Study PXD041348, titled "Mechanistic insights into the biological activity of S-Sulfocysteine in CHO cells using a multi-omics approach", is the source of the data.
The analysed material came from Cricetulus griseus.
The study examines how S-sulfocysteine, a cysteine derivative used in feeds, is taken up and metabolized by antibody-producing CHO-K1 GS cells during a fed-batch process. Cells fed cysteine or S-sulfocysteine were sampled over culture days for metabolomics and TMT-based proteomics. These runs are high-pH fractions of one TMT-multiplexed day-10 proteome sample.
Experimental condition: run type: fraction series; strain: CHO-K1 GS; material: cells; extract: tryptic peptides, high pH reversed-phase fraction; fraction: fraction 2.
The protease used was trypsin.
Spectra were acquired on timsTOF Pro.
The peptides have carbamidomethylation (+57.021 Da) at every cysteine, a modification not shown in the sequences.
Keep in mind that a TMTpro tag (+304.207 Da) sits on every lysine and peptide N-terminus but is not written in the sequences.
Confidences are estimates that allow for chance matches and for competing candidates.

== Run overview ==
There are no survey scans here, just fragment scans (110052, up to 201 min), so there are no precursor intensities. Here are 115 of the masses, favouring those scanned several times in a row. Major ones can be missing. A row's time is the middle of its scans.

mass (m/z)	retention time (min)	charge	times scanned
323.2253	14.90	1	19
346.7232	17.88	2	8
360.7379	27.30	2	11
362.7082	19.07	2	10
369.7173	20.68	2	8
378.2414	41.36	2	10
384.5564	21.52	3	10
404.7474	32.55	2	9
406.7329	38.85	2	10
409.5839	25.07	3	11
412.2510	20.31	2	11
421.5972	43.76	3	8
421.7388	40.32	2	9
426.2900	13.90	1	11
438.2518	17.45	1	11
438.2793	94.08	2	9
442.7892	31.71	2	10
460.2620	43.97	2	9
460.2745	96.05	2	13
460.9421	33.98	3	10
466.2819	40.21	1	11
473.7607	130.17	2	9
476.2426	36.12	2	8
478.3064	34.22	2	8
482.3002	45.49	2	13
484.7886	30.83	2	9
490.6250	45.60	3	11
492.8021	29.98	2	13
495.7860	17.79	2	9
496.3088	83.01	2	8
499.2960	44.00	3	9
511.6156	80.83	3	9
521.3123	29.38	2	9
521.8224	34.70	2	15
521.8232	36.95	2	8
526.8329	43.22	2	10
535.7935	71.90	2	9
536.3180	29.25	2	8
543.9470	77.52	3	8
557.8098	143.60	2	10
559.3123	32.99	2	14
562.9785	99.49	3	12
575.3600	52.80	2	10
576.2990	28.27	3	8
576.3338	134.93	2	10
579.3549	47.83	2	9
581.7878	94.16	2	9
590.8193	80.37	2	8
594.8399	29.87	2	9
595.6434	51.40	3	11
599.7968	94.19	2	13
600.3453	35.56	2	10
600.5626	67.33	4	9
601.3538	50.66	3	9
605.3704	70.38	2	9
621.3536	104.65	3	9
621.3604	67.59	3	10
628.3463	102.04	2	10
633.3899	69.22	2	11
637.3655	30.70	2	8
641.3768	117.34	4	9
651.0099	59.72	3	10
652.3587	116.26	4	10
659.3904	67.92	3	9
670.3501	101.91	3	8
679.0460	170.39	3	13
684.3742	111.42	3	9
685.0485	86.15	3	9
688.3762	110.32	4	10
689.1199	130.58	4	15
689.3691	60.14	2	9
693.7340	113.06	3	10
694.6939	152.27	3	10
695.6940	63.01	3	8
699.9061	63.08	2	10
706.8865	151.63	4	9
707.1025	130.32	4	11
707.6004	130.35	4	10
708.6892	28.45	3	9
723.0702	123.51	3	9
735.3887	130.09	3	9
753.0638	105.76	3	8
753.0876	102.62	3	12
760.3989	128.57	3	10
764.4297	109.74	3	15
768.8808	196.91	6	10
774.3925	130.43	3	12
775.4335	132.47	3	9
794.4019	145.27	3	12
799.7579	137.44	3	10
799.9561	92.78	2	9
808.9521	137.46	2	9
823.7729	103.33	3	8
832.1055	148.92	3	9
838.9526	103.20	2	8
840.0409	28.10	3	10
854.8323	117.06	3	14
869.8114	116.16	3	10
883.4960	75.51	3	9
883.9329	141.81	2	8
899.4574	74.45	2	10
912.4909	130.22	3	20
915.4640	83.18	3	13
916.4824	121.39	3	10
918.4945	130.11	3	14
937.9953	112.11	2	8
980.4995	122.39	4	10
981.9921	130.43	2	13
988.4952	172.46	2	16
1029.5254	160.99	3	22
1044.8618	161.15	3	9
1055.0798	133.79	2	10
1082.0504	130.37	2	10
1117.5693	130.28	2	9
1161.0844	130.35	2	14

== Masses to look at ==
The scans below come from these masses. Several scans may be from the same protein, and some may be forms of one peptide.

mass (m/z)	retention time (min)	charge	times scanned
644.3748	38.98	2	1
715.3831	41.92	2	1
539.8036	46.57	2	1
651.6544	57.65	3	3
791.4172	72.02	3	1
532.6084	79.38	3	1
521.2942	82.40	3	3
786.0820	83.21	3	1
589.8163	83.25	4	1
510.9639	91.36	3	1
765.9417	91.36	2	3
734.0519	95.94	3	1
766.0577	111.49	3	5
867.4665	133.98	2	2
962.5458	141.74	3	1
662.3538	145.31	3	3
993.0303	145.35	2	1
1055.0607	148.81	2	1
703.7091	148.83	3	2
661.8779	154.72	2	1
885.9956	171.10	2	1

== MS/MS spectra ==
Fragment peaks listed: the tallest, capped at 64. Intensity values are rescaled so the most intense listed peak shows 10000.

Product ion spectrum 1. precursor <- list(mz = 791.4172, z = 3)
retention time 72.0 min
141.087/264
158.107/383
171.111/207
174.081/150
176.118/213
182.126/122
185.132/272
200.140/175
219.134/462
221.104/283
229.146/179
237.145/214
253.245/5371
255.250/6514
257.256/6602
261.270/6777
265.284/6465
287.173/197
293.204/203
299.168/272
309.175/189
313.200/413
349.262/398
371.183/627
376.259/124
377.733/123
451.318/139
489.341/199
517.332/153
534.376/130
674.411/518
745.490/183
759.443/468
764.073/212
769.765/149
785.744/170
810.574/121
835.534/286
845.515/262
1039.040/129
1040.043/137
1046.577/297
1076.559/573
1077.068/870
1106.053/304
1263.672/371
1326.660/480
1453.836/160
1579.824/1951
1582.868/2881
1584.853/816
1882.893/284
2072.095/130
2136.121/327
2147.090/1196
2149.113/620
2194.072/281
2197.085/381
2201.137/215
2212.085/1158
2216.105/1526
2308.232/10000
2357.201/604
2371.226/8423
Suggested sequence: ALGQVASDSSGPEDM(ox)KR
Chance of being right: 0.90
From: Nodal modulator 1 (LOC100752363, A0A3L7HFY2)
Matched peaks: b1 = 376.259, y3^2+ = 377.733, b2 = 489.341, b4 = 674.411, p-NH3^3+ = 785.744, b8 = 1046.577, y9 = 1326.660

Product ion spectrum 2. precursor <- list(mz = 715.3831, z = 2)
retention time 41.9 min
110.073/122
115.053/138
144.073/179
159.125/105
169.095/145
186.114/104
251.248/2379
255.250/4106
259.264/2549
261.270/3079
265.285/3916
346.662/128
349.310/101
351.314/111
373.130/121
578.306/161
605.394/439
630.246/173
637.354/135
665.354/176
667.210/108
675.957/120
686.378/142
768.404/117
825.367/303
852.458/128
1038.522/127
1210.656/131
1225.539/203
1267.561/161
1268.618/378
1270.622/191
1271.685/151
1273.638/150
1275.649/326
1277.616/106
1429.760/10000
Suggested sequence: SGESCPGK
Chance of being right: 0.50
From: Nodal modulator 1 (LOC100752363, A0A3L7HFY2), if the peptide is right
Matched peaks: b3 = 578.306, y3 = 605.394, b4 = 665.354, b5 = 825.367, y5 = 852.458, y7 = 1038.522, p = 1429.760

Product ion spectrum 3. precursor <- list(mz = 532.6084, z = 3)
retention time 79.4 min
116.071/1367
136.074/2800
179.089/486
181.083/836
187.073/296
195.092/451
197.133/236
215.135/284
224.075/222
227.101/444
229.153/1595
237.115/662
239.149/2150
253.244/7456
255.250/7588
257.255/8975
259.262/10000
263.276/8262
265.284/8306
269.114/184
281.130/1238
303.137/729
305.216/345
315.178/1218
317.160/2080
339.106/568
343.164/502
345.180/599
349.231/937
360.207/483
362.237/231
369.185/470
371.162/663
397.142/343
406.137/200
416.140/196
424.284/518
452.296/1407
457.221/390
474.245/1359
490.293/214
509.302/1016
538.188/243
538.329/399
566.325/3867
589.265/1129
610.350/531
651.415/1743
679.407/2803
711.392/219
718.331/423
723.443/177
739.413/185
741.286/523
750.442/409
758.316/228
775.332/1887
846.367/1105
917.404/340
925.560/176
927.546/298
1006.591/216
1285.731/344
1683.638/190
Suggested sequence: FGGLAAGEDNGQR
Chance of being right: 0.99
From: Alkylglycerone-phosphate synthase (Agps, A0A8C2LHC6)
Matched peaks: whole tag = 305.216, a1 = 424.284, y4-NH3 = 457.221, y4 = 474.245, b2 = 509.302, a3 = 538.329, b3 = 566.325, y5 = 589.265, a4 = 651.415, b4 = 679.407, b5 = 750.442, y7 = 775.332, y8 = 846.367, y9 = 917.404

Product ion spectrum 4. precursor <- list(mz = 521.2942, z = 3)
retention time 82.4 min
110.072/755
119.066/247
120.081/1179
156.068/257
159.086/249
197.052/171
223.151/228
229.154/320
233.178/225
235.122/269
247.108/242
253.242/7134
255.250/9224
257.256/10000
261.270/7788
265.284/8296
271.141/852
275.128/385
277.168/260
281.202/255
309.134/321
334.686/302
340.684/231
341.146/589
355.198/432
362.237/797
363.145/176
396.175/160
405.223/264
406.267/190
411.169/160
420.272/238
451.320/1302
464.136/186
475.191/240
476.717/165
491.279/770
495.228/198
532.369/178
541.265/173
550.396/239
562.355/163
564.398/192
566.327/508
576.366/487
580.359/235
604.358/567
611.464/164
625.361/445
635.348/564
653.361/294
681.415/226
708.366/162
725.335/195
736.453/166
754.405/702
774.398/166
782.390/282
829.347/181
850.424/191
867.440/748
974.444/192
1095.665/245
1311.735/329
Suggested sequence: GFGSEVTEK
Chance of being right: 0.90
From: ethanolamine kinase (Etnk1, A0A8C2QIT6)
Matched peaks: immonium F = 120.081, b1 = 362.237, y1 = 451.320, y2-H2O = 562.355, b3 = 566.327, y2 = 580.359, a4 = 625.361, b4-H2O = 635.348, b4 = 653.361, y3 = 681.415, a5 = 754.405, b5 = 782.390

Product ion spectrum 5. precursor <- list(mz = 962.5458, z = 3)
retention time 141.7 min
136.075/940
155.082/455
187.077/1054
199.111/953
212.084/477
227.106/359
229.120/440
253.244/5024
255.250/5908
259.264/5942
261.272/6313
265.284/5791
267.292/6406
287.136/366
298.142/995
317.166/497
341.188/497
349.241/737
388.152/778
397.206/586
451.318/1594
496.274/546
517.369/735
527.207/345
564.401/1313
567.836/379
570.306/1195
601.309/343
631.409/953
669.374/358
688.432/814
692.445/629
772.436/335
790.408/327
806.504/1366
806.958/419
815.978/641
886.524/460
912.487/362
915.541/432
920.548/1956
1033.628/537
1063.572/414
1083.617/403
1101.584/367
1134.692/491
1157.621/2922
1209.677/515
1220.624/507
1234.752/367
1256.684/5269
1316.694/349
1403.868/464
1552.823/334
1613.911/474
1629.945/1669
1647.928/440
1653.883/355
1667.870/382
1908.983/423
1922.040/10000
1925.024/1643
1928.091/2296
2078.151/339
Suggested sequence: VLNGPEGEGVPEAVVTLNNQIK
Chance of being right: 0.99
From: Nodal modulator 1 (LOC100752363, A0A3L7HFY2)
Matched peaks: internal PEA = 298.142, internal VPEA = 397.206, y1 = 451.318, internal PEAVV = 496.274, b2 = 517.369, y2 = 564.401, y7^2+ = 567.836, b3 = 631.409, b4 = 688.432, y4 = 806.504, y12-NH3^2+ = 806.958, y5 = 920.548, y6 = 1033.628, y7 = 1134.692, b9 = 1157.621, b10 = 1256.684, y10 = 1403.868, y12 = 1629.945

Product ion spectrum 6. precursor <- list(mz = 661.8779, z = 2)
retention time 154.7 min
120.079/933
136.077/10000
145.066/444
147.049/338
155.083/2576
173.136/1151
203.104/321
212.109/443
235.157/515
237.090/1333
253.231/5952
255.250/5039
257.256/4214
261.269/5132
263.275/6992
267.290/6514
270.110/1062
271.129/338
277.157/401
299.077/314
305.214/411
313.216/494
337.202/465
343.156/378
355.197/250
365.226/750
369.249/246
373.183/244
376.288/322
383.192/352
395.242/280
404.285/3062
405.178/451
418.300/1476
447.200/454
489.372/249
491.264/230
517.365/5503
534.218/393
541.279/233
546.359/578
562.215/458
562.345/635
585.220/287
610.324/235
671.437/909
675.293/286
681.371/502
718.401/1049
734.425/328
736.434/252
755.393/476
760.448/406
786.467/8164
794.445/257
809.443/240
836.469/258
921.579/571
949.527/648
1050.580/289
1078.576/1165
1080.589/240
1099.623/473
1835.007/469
Suggested sequence: VLPGDYEIL
Chance of being right: 0.98
From: Nodal modulator 1 (LOC100752363, A0A3L7HFY2)
Matched peaks: immonium Y = 136.077, internal PGD = 270.110, whole tag = 305.214, a1 = 376.288, internal LPGD = 383.192, b1 = 404.285, a2 = 489.372, b2 = 517.365, internal PGDYE = 562.215, b4 = 671.437, internal PGDYEI = 675.293, b5 = 786.467, b6 = 949.527, a7 = 1050.580, b7 = 1078.576

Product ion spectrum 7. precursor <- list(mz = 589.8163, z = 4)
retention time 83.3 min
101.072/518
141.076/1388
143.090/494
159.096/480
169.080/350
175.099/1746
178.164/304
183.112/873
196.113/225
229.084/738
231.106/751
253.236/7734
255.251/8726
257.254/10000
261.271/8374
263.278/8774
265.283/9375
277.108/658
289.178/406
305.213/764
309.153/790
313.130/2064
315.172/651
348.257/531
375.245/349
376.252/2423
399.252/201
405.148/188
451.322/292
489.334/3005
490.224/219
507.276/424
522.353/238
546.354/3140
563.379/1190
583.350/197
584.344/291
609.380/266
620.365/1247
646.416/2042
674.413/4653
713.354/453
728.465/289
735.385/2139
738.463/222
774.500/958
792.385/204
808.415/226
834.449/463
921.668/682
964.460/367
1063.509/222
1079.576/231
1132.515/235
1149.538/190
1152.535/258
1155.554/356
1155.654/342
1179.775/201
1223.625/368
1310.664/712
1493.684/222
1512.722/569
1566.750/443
Against scan 1, the neutral mass is about 15.99 Da lighter. The peaks in common include that scan's b1, b2 and b4. Shifted by that mass: that scan's y9 to 1310.664.
Suggested sequence: ALGQVASDSSGPEDMKR
Chance of being right: 0.99
From: Nodal modulator 1 (LOC100752363, A0A3L7HFY2)
Matched peaks: immonium Q = 101.072, whole tag = 305.213, a1 = 348.257, b1 = 376.252, b2 = 489.334, b3 = 546.354, a4 = 646.416, b4 = 674.413, y10^2+ = 713.354, y3 = 738.463, y12^2+ = 792.385, y6 = 1079.576, y8 = 1223.625, y9 = 1310.664, y11 = 1512.722, y12-NH3 = 1566.750

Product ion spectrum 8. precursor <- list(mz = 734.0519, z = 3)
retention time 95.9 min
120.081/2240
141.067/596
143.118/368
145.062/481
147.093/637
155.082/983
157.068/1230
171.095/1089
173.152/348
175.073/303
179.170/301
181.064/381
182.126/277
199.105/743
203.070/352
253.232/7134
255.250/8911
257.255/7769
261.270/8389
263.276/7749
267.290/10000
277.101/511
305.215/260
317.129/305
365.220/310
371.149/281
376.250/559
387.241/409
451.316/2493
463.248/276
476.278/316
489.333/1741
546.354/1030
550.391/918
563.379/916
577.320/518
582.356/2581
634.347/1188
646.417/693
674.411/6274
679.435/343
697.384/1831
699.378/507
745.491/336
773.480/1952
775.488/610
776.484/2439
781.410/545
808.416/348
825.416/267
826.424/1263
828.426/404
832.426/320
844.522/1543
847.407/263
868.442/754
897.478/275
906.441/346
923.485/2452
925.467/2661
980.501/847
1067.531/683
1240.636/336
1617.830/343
Relative to scan 7, this peptide measures about 156.10 Da lighter. Shared peaks include that scan's b1, b2, b3 and b4. Shifted by that mass: that scan's y3 to 582.356 (y2 here), y6 to 923.485 (y5 here), y8 to 1067.531 (y7 here).
Suggested sequence: ALGQVASDSSGPEDMK
Chance of being right: 0.99
From: Nodal modulator 1 (LOC100752363, A0A3L7HFY2)
Matched peaks: whole tag = 305.215, b1 = 376.250, y1 = 451.316, b2 = 489.333, b3 = 546.354, y2 = 582.356, a4 = 646.417, b4 = 674.411, y3 = 697.384, b5 = 773.480, y4-H2O = 808.416, y4 = 826.424, b6 = 844.522, y14-H2O^2+ = 847.407, y5 = 923.485, y6 = 980.501, y7 = 1067.531

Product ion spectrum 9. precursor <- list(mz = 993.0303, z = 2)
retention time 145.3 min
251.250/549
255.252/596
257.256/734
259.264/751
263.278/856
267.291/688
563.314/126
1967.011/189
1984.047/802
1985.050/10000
Suggested sequence: DGENYVVLLDSTLSR
Chance of being right: 0.60
From: Nodal modulator 1 (LOC100752363, A0A3L7HFY2), if the peptide is right
Matched peaks: y5 = 563.314, p = 1985.050

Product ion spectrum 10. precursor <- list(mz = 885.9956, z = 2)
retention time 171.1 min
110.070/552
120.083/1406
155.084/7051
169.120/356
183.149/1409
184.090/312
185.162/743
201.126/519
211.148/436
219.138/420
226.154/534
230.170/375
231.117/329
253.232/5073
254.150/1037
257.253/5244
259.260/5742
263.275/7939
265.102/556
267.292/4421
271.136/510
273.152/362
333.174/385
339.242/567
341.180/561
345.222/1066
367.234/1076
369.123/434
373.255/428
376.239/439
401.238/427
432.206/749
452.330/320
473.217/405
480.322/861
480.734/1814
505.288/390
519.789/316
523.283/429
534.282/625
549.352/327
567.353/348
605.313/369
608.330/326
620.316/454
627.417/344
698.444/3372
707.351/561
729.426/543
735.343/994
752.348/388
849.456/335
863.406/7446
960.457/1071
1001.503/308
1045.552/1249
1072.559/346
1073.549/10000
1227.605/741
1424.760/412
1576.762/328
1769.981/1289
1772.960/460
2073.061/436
Suggested sequence: AEDDQPLPGVLLSL
Chance of being right: 0.99
From: Nodal modulator 1 (LOC100752363, A0A3L7HFY2)
Matched peaks: y2-H2O = 201.126, y2 = 219.138, internal PGV = 254.150, internal LPGV = 367.234, b2 = 505.288, internal PGVLLS = 567.353, b3 = 620.316, y7 = 698.444, a4 = 707.351, b4 = 735.343, b5 = 863.406, b6 = 960.457, a7 = 1045.552, b7 = 1073.549, b9 = 1227.605

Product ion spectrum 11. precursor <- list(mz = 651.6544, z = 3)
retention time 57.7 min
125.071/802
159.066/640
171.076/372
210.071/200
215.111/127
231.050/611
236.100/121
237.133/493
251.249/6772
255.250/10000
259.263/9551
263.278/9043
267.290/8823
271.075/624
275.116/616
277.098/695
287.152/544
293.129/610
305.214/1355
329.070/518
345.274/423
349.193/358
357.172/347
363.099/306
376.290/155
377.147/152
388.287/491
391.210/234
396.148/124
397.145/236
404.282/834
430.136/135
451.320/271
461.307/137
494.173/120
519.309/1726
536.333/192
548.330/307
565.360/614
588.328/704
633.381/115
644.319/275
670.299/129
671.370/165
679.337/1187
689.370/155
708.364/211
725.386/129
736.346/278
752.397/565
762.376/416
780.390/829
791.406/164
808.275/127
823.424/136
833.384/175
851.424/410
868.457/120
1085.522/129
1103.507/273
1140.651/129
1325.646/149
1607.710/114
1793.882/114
Suggested sequence: unidentified

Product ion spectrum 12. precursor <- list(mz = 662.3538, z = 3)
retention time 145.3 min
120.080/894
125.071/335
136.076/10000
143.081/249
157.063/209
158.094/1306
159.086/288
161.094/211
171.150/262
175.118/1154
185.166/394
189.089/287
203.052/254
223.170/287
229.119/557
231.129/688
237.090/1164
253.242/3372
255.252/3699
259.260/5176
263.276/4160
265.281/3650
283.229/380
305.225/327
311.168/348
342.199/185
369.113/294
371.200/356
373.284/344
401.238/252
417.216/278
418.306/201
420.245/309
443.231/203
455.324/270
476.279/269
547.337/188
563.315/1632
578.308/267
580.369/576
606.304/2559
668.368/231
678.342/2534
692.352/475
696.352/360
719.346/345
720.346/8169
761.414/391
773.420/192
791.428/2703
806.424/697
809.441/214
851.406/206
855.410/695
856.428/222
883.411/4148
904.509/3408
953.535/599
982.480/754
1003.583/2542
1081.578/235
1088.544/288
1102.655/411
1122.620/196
Suggested sequence: DGENYVVLLDSTLSR
Chance of being right: 0.99
From: Nodal modulator 1 (LOC100752363, A0A3L7HFY2)
Matched peaks: immonium Y = 136.076, y1-NH3 = 158.094, internal ST-CO = 161.094, y1 = 175.118, internal ST = 189.089, internal LD = 229.119, b1 = 420.245, y4 = 476.279, y5 = 563.315, a3 = 578.308, b3 = 606.304, y6 = 678.342, a4 = 692.352, b4 = 720.346, y7-H2O = 773.420, y7 = 791.428, b5 = 883.411, y8 = 904.509, b6 = 982.480, y9 = 1003.583, y10 = 1102.655

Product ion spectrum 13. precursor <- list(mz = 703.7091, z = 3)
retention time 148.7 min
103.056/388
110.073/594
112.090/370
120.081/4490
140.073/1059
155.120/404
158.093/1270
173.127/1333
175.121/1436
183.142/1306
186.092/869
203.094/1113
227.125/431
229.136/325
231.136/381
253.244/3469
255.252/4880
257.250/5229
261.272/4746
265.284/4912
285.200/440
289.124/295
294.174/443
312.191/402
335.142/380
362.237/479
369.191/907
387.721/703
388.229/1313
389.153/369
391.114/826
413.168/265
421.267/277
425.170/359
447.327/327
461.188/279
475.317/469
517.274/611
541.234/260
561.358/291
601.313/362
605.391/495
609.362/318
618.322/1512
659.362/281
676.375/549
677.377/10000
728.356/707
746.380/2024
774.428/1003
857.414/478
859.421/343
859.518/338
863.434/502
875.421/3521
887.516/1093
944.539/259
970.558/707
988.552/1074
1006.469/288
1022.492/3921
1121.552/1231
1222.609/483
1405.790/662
Suggested sequence: GISDPLTVFEQTEAAAR
Chance of being right: 0.99
From: Alkylglycerone-phosphate synthase (Agps, A0A8C2LHC6)
Matched peaks: immonium F = 120.081, y1-NH3 = 158.093, y1 = 175.121, internal PLT = 312.191, b1 = 362.237, y4 = 388.229, a2 = 447.327, b2 = 475.317, y5 = 517.274, y6 = 618.322, b4-H2O = 659.362, b4 = 677.377, y7-H2O = 728.356, y7 = 746.380, b5 = 774.428, y8-H2O = 857.414, a6 = 859.518, y8 = 875.421, b6 = 887.516, b7-H2O = 970.558, b7 = 988.552, y9 = 1022.492, y10 = 1121.552, y11 = 1222.609

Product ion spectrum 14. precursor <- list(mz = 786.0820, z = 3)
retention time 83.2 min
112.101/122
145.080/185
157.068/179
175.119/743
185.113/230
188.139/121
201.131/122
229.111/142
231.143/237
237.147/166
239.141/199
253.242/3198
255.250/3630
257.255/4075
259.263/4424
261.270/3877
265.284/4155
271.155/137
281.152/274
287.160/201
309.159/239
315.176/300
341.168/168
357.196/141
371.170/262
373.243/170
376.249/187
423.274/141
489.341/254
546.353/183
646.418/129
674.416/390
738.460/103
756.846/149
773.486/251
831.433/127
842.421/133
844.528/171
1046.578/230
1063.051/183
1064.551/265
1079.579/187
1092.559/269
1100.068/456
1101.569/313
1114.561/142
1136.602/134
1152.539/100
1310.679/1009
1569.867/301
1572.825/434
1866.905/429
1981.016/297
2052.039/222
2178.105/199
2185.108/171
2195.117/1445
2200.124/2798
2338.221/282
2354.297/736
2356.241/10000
The same neutral mass as scan 7, in a different charge state and at about the same time. Shared peaks include that scan's b1, b2, b3, b4, y3, y6 and y9.
Suggested sequence: ALGQVASDSSGPEDMKR
Chance of being right: 0.90
From: Nodal modulator 1 (LOC100752363, A0A3L7HFY2)
Matched peaks: y1 = 175.119, b1 = 376.249, b2 = 489.341, b3 = 546.353, a4 = 646.418, b4 = 674.416, y3 = 738.460, b5 = 773.486, b6 = 844.528, b8 = 1046.578, y6 = 1079.579, y7 = 1136.602, y9 = 1310.679, y16 = 1981.016, p = 2356.241

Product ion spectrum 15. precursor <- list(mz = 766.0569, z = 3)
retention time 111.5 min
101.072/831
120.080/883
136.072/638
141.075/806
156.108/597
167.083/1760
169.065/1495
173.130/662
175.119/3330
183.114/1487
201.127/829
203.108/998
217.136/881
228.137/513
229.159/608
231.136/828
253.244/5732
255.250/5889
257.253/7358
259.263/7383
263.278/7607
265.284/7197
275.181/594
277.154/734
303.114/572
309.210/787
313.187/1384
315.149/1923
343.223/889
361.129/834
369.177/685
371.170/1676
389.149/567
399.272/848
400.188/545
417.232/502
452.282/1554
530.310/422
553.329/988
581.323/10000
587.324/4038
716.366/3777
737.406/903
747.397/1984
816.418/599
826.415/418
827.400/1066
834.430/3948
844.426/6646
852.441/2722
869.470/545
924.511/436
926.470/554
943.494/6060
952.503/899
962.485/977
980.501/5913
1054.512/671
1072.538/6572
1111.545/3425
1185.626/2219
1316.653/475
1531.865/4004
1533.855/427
Suggested sequence: FEPSSQMIEVQEGQNLR
Chance of being right: 0.99
From: Nodal modulator 1 (LOC100752363, A0A3L7HFY2)
Matched peaks: immonium Q = 101.072, immonium F = 120.080, y1 = 175.119, b1 = 452.282, y4 = 530.310, a2 = 553.329, b2 = 581.323, y5 = 587.324, y6 = 716.366, b4-H2O = 747.397, y7-H2O = 826.415, y7-NH3 = 827.400, b5-H2O = 834.430, y7 = 844.426, b5 = 852.441, y8-NH3 = 926.470, y8 = 943.494, a6 = 952.503, b6-H2O = 962.485, b6 = 980.501, y9 = 1072.538, b7 = 1111.545, y10 = 1185.626, y11 = 1316.653

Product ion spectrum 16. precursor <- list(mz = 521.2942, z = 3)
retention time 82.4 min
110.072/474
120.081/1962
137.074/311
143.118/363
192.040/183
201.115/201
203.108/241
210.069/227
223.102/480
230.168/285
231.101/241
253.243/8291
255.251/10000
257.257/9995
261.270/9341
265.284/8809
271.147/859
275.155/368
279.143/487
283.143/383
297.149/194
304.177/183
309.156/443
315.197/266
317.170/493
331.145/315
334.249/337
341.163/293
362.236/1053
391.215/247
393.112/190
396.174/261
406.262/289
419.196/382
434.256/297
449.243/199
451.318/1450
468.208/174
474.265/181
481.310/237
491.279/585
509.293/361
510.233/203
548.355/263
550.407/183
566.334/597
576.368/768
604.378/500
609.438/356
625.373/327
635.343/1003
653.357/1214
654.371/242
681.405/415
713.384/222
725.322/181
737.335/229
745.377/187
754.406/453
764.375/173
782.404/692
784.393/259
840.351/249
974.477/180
Same precursor as scan 4 and at about the same time. The peaks in common include scan 4's b1, b3, b4, b5, y1 and y3.
Suggested sequence: GFGSEVTEK
Chance of being right: 0.90
From: ethanolamine kinase (Etnk1, A0A8C2QIT6)
Matched peaks: immonium F = 120.081, b1 = 362.236, y1 = 451.318, a2 = 481.310, b3 = 566.334, b4-H2O = 635.343, b4 = 653.357, y3 = 681.405, a5 = 754.406, b5-H2O = 764.375, b5 = 782.404

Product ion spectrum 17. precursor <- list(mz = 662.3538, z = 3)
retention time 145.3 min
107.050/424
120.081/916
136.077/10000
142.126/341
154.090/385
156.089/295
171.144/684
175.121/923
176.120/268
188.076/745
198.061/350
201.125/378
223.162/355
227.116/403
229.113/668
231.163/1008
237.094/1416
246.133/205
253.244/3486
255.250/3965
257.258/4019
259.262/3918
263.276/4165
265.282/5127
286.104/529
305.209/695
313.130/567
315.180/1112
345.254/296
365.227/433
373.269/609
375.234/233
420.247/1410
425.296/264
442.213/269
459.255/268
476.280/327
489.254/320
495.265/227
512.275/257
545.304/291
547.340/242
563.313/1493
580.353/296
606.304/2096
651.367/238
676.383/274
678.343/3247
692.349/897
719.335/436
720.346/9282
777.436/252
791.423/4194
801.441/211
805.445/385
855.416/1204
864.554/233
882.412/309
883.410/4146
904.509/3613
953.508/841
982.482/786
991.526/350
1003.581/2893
Same precursor as scan 12 and at about the same time. Shared peaks include scan 12's b6, y1, y4, y5, y6, y7, y8 and y9.
Suggested sequence: DGENYVVLLDSTLSR
Chance of being right: 0.99
From: Nodal modulator 1 (LOC100752363, A0A3L7HFY2)
Matched peaks: immonium Y = 136.077, y1 = 175.121, internal LS = 201.125, y3 = 375.234, b2-H2O = 459.255, y4 = 476.280, y5-H2O = 545.304, y5 = 563.313, b3 = 606.304, y6 = 678.343, a4 = 692.349, b4 = 720.346, y7 = 791.423, a5 = 855.416, b5 = 883.410, y8 = 904.509, b6 = 982.482, y9 = 1003.581

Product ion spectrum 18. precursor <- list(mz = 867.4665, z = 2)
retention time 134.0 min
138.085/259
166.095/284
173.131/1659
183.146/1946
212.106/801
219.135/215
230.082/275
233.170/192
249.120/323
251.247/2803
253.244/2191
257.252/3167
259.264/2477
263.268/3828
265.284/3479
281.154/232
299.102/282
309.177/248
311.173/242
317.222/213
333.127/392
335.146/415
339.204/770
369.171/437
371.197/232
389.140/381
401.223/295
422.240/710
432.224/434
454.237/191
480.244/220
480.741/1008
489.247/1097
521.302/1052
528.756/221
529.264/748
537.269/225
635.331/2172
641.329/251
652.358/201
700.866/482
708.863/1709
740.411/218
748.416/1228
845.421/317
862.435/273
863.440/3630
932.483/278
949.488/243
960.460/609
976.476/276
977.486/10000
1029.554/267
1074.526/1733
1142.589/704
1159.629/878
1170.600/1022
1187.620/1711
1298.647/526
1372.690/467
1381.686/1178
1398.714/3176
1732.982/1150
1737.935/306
Suggested sequence: SENLDNPIQTVSL
Chance of being right: 0.99
From: Nodal modulator 1 (LOC100752363, A0A3L7HFY2)
Matched peaks: y2 = 219.135, internal PIQ = 339.204, b3 = 635.331, y7-NH3 = 740.411, b4 = 748.416, b5 = 863.440, a6 = 949.488, b6-NH3 = 960.460, b6 = 977.486, b7 = 1074.526, a8 = 1159.629, b8-NH3 = 1170.600, b8 = 1187.620, b9-NH3 = 1298.647, b10-H2O = 1398.714

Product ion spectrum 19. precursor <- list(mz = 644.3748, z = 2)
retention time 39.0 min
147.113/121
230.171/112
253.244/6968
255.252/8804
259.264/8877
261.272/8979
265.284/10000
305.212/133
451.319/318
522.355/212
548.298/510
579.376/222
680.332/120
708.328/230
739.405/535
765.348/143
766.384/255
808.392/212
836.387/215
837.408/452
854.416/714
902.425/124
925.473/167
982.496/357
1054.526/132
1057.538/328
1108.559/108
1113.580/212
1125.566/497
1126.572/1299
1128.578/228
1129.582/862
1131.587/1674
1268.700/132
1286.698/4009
Suggested sequence: SSSEAAK
Chance of being right: 0.30
Not ruled out: STGTDAK (prob. 0.30)
The fragments do not clearly separate these candidates.
Matched peaks under the best match: whole tag = 305.212, y1 = 451.319, y2 = 522.355, b3-H2O = 548.298, b5 = 766.384
Looks chimeric with: GADCGAK (2+, m/z 643.86): y3 = 579.376, b4 = 708.328, y4 = 739.405, b5 = 765.348, b6 = 836.387, y6 = 925.473

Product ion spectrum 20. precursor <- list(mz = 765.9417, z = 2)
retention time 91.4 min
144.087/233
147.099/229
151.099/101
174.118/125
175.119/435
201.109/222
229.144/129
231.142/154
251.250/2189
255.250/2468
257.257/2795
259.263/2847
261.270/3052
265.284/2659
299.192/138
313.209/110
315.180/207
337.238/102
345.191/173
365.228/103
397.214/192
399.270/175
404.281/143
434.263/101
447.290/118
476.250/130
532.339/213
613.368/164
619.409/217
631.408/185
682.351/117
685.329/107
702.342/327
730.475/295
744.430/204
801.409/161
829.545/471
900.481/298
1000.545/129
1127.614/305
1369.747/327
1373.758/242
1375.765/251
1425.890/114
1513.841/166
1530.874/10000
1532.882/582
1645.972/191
Suggested sequence: VQVVVPEAETR
Chance of being right: 0.90
From: Nodal modulator 1 (LOC100752363, A0A3L7HFY2)
Matched peaks: y1 = 175.119, b1 = 404.281, y4 = 476.250, b2 = 532.339, b3 = 631.408, y6 = 702.342, b4 = 730.475, y7 = 801.409, b5 = 829.545, y8 = 900.481, y10 = 1127.614, p = 1530.874

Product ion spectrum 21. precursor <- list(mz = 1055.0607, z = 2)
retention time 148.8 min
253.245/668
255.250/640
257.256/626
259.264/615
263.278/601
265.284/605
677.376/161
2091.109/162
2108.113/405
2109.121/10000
Suggested sequence: GISDPLTVFEQTEAAAR
Chance of being right: 0.60
From: Alkylglycerone-phosphate synthase (Agps, A0A8C2LHC6), if the peptide is right
Matched peaks: b4 = 677.376, p = 2109.121

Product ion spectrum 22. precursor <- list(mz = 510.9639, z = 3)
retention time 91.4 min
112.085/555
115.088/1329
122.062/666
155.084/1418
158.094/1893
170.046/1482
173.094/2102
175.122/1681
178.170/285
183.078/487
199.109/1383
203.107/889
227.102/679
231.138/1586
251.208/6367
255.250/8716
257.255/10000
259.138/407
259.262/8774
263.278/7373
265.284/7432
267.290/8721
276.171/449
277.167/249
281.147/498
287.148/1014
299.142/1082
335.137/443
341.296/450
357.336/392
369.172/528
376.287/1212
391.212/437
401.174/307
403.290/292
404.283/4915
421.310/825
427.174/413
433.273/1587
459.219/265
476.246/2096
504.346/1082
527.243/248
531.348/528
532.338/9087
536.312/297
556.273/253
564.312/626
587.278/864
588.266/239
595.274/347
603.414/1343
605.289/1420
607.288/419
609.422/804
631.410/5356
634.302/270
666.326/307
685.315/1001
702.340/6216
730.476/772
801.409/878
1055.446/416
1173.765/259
Same neutral mass as scan 20, in a different charge state and at about the same time. Recurring here: scan 20's b1, b2, b3, b4, y1, y4, y6 and y7.
Suggested sequence: VQVVVPEAETR
Chance of being right: 0.99
From: Nodal modulator 1 (LOC100752363, A0A3L7HFY2)
Matched peaks: y1-NH3 = 158.094, y1 = 175.122, y3^2+ = 203.107, y2-NH3 = 259.138, y2 = 276.171, a1 = 376.287, b1 = 404.283, y4-NH3 = 459.219, y4 = 476.246, a2 = 504.346, b2 = 532.338, y10^2+ = 564.312, y5-H2O = 587.278, y5-NH3 = 588.266, a3 = 603.414, y5 = 605.289, b3 = 631.410, y6-NH3 = 685.315, y6 = 702.340, b4 = 730.476, y7 = 801.409

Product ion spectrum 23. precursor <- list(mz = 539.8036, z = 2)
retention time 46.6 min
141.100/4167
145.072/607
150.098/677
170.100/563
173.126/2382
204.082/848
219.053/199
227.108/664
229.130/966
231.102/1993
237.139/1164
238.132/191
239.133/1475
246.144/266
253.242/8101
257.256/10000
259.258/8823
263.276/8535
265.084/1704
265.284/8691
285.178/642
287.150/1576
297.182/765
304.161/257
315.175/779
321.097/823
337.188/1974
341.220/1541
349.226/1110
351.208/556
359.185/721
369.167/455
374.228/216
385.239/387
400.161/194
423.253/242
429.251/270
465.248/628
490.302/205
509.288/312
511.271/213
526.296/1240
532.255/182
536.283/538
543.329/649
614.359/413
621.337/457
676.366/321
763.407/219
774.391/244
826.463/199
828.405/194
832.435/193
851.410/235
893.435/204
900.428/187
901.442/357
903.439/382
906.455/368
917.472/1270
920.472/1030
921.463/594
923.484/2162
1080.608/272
Suggested sequence: CAPASIR
Chance of being right: 0.75
From: Alkylglycerone-phosphate synthase (Agps, A0A8C2LHC6), if the peptide is right
Matched peaks: y4-NH3 = 429.251, b1 = 465.248, y5-NH3 = 526.296, b2 = 536.283, y5 = 543.329, y6 = 614.359

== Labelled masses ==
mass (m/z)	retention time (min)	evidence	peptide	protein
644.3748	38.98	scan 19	SSSEAAK (only a guess)	-
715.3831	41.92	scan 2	SGESCPGK (uncertain)	Nodal modulator 1 (A0A3L7HFY2), if the peptide is right
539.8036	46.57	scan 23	CAPASIR (uncertain)	Agps, if the peptide is right
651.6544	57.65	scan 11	no label	-
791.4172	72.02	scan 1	ALGQVASDSSGPEDM(ox)KR	Nodal modulator 1 (A0A3L7HFY2)
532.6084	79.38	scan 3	FGGLAAGEDNGQR	Agps
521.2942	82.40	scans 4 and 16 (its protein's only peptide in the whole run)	GFGSEVTEK	Etnk1 (rests on one peptide)
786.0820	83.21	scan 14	ALGQVASDSSGPEDMKR	Nodal modulator 1 (A0A3L7HFY2)
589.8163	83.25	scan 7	ALGQVASDSSGPEDMKR	Nodal modulator 1 (A0A3L7HFY2)
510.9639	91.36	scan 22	VQVVVPEAETR	Nodal modulator 1 (A0A3L7HFY2)
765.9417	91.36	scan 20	VQVVVPEAETR	Nodal modulator 1 (A0A3L7HFY2)
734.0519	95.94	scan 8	ALGQVASDSSGPEDMK	Nodal modulator 1 (A0A3L7HFY2)
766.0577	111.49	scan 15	FEPSSQMIEVQEGQNLR	Nodal modulator 1 (A0A3L7HFY2)
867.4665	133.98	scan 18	SENLDNPIQTVSL	Nodal modulator 1 (A0A3L7HFY2)
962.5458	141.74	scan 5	VLNGPEGEGVPEAVVTLNNQIK	Nodal modulator 1 (A0A3L7HFY2)
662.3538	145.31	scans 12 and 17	DGENYVVLLDSTLSR	Nodal modulator 1 (A0A3L7HFY2)
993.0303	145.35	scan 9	DGENYVVLLDSTLSR (uncertain)	Nodal modulator 1 (A0A3L7HFY2), if the peptide is right
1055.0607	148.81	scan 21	GISDPLTVFEQTEAAAR (uncertain)	Agps, if the peptide is right
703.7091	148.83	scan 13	GISDPLTVFEQTEAAAR	Agps
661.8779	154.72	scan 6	VLPGDYEIL	Nodal modulator 1 (A0A3L7HFY2)
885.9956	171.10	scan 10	AEDDQPLPGVLLSL	Nodal modulator 1 (A0A3L7HFY2)

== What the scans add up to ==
- Scans 1, 5, 6, 7, 8, 10, 12, 14, 15, 17, 18, 20 and 22: 9 peptides of Nodal modulator 1 (LOC100752363, A0A3L7HFY2). These scans cover residues 171-179, 330-351, 459-469, 879-892, 930-946, 1075-1087, 1101-1115 and 1191-1207 of its 1217 residues. Scans 2 and 9 may belong here too.
- Scans 3 and 13: 2 peptides of Alkylglycerone-phosphate synthase (Agps, A0A8C2LHC6). These scans cover residues 503-515 and 599-615 of its 670 residues. Scans 21 and 23 may belong here too.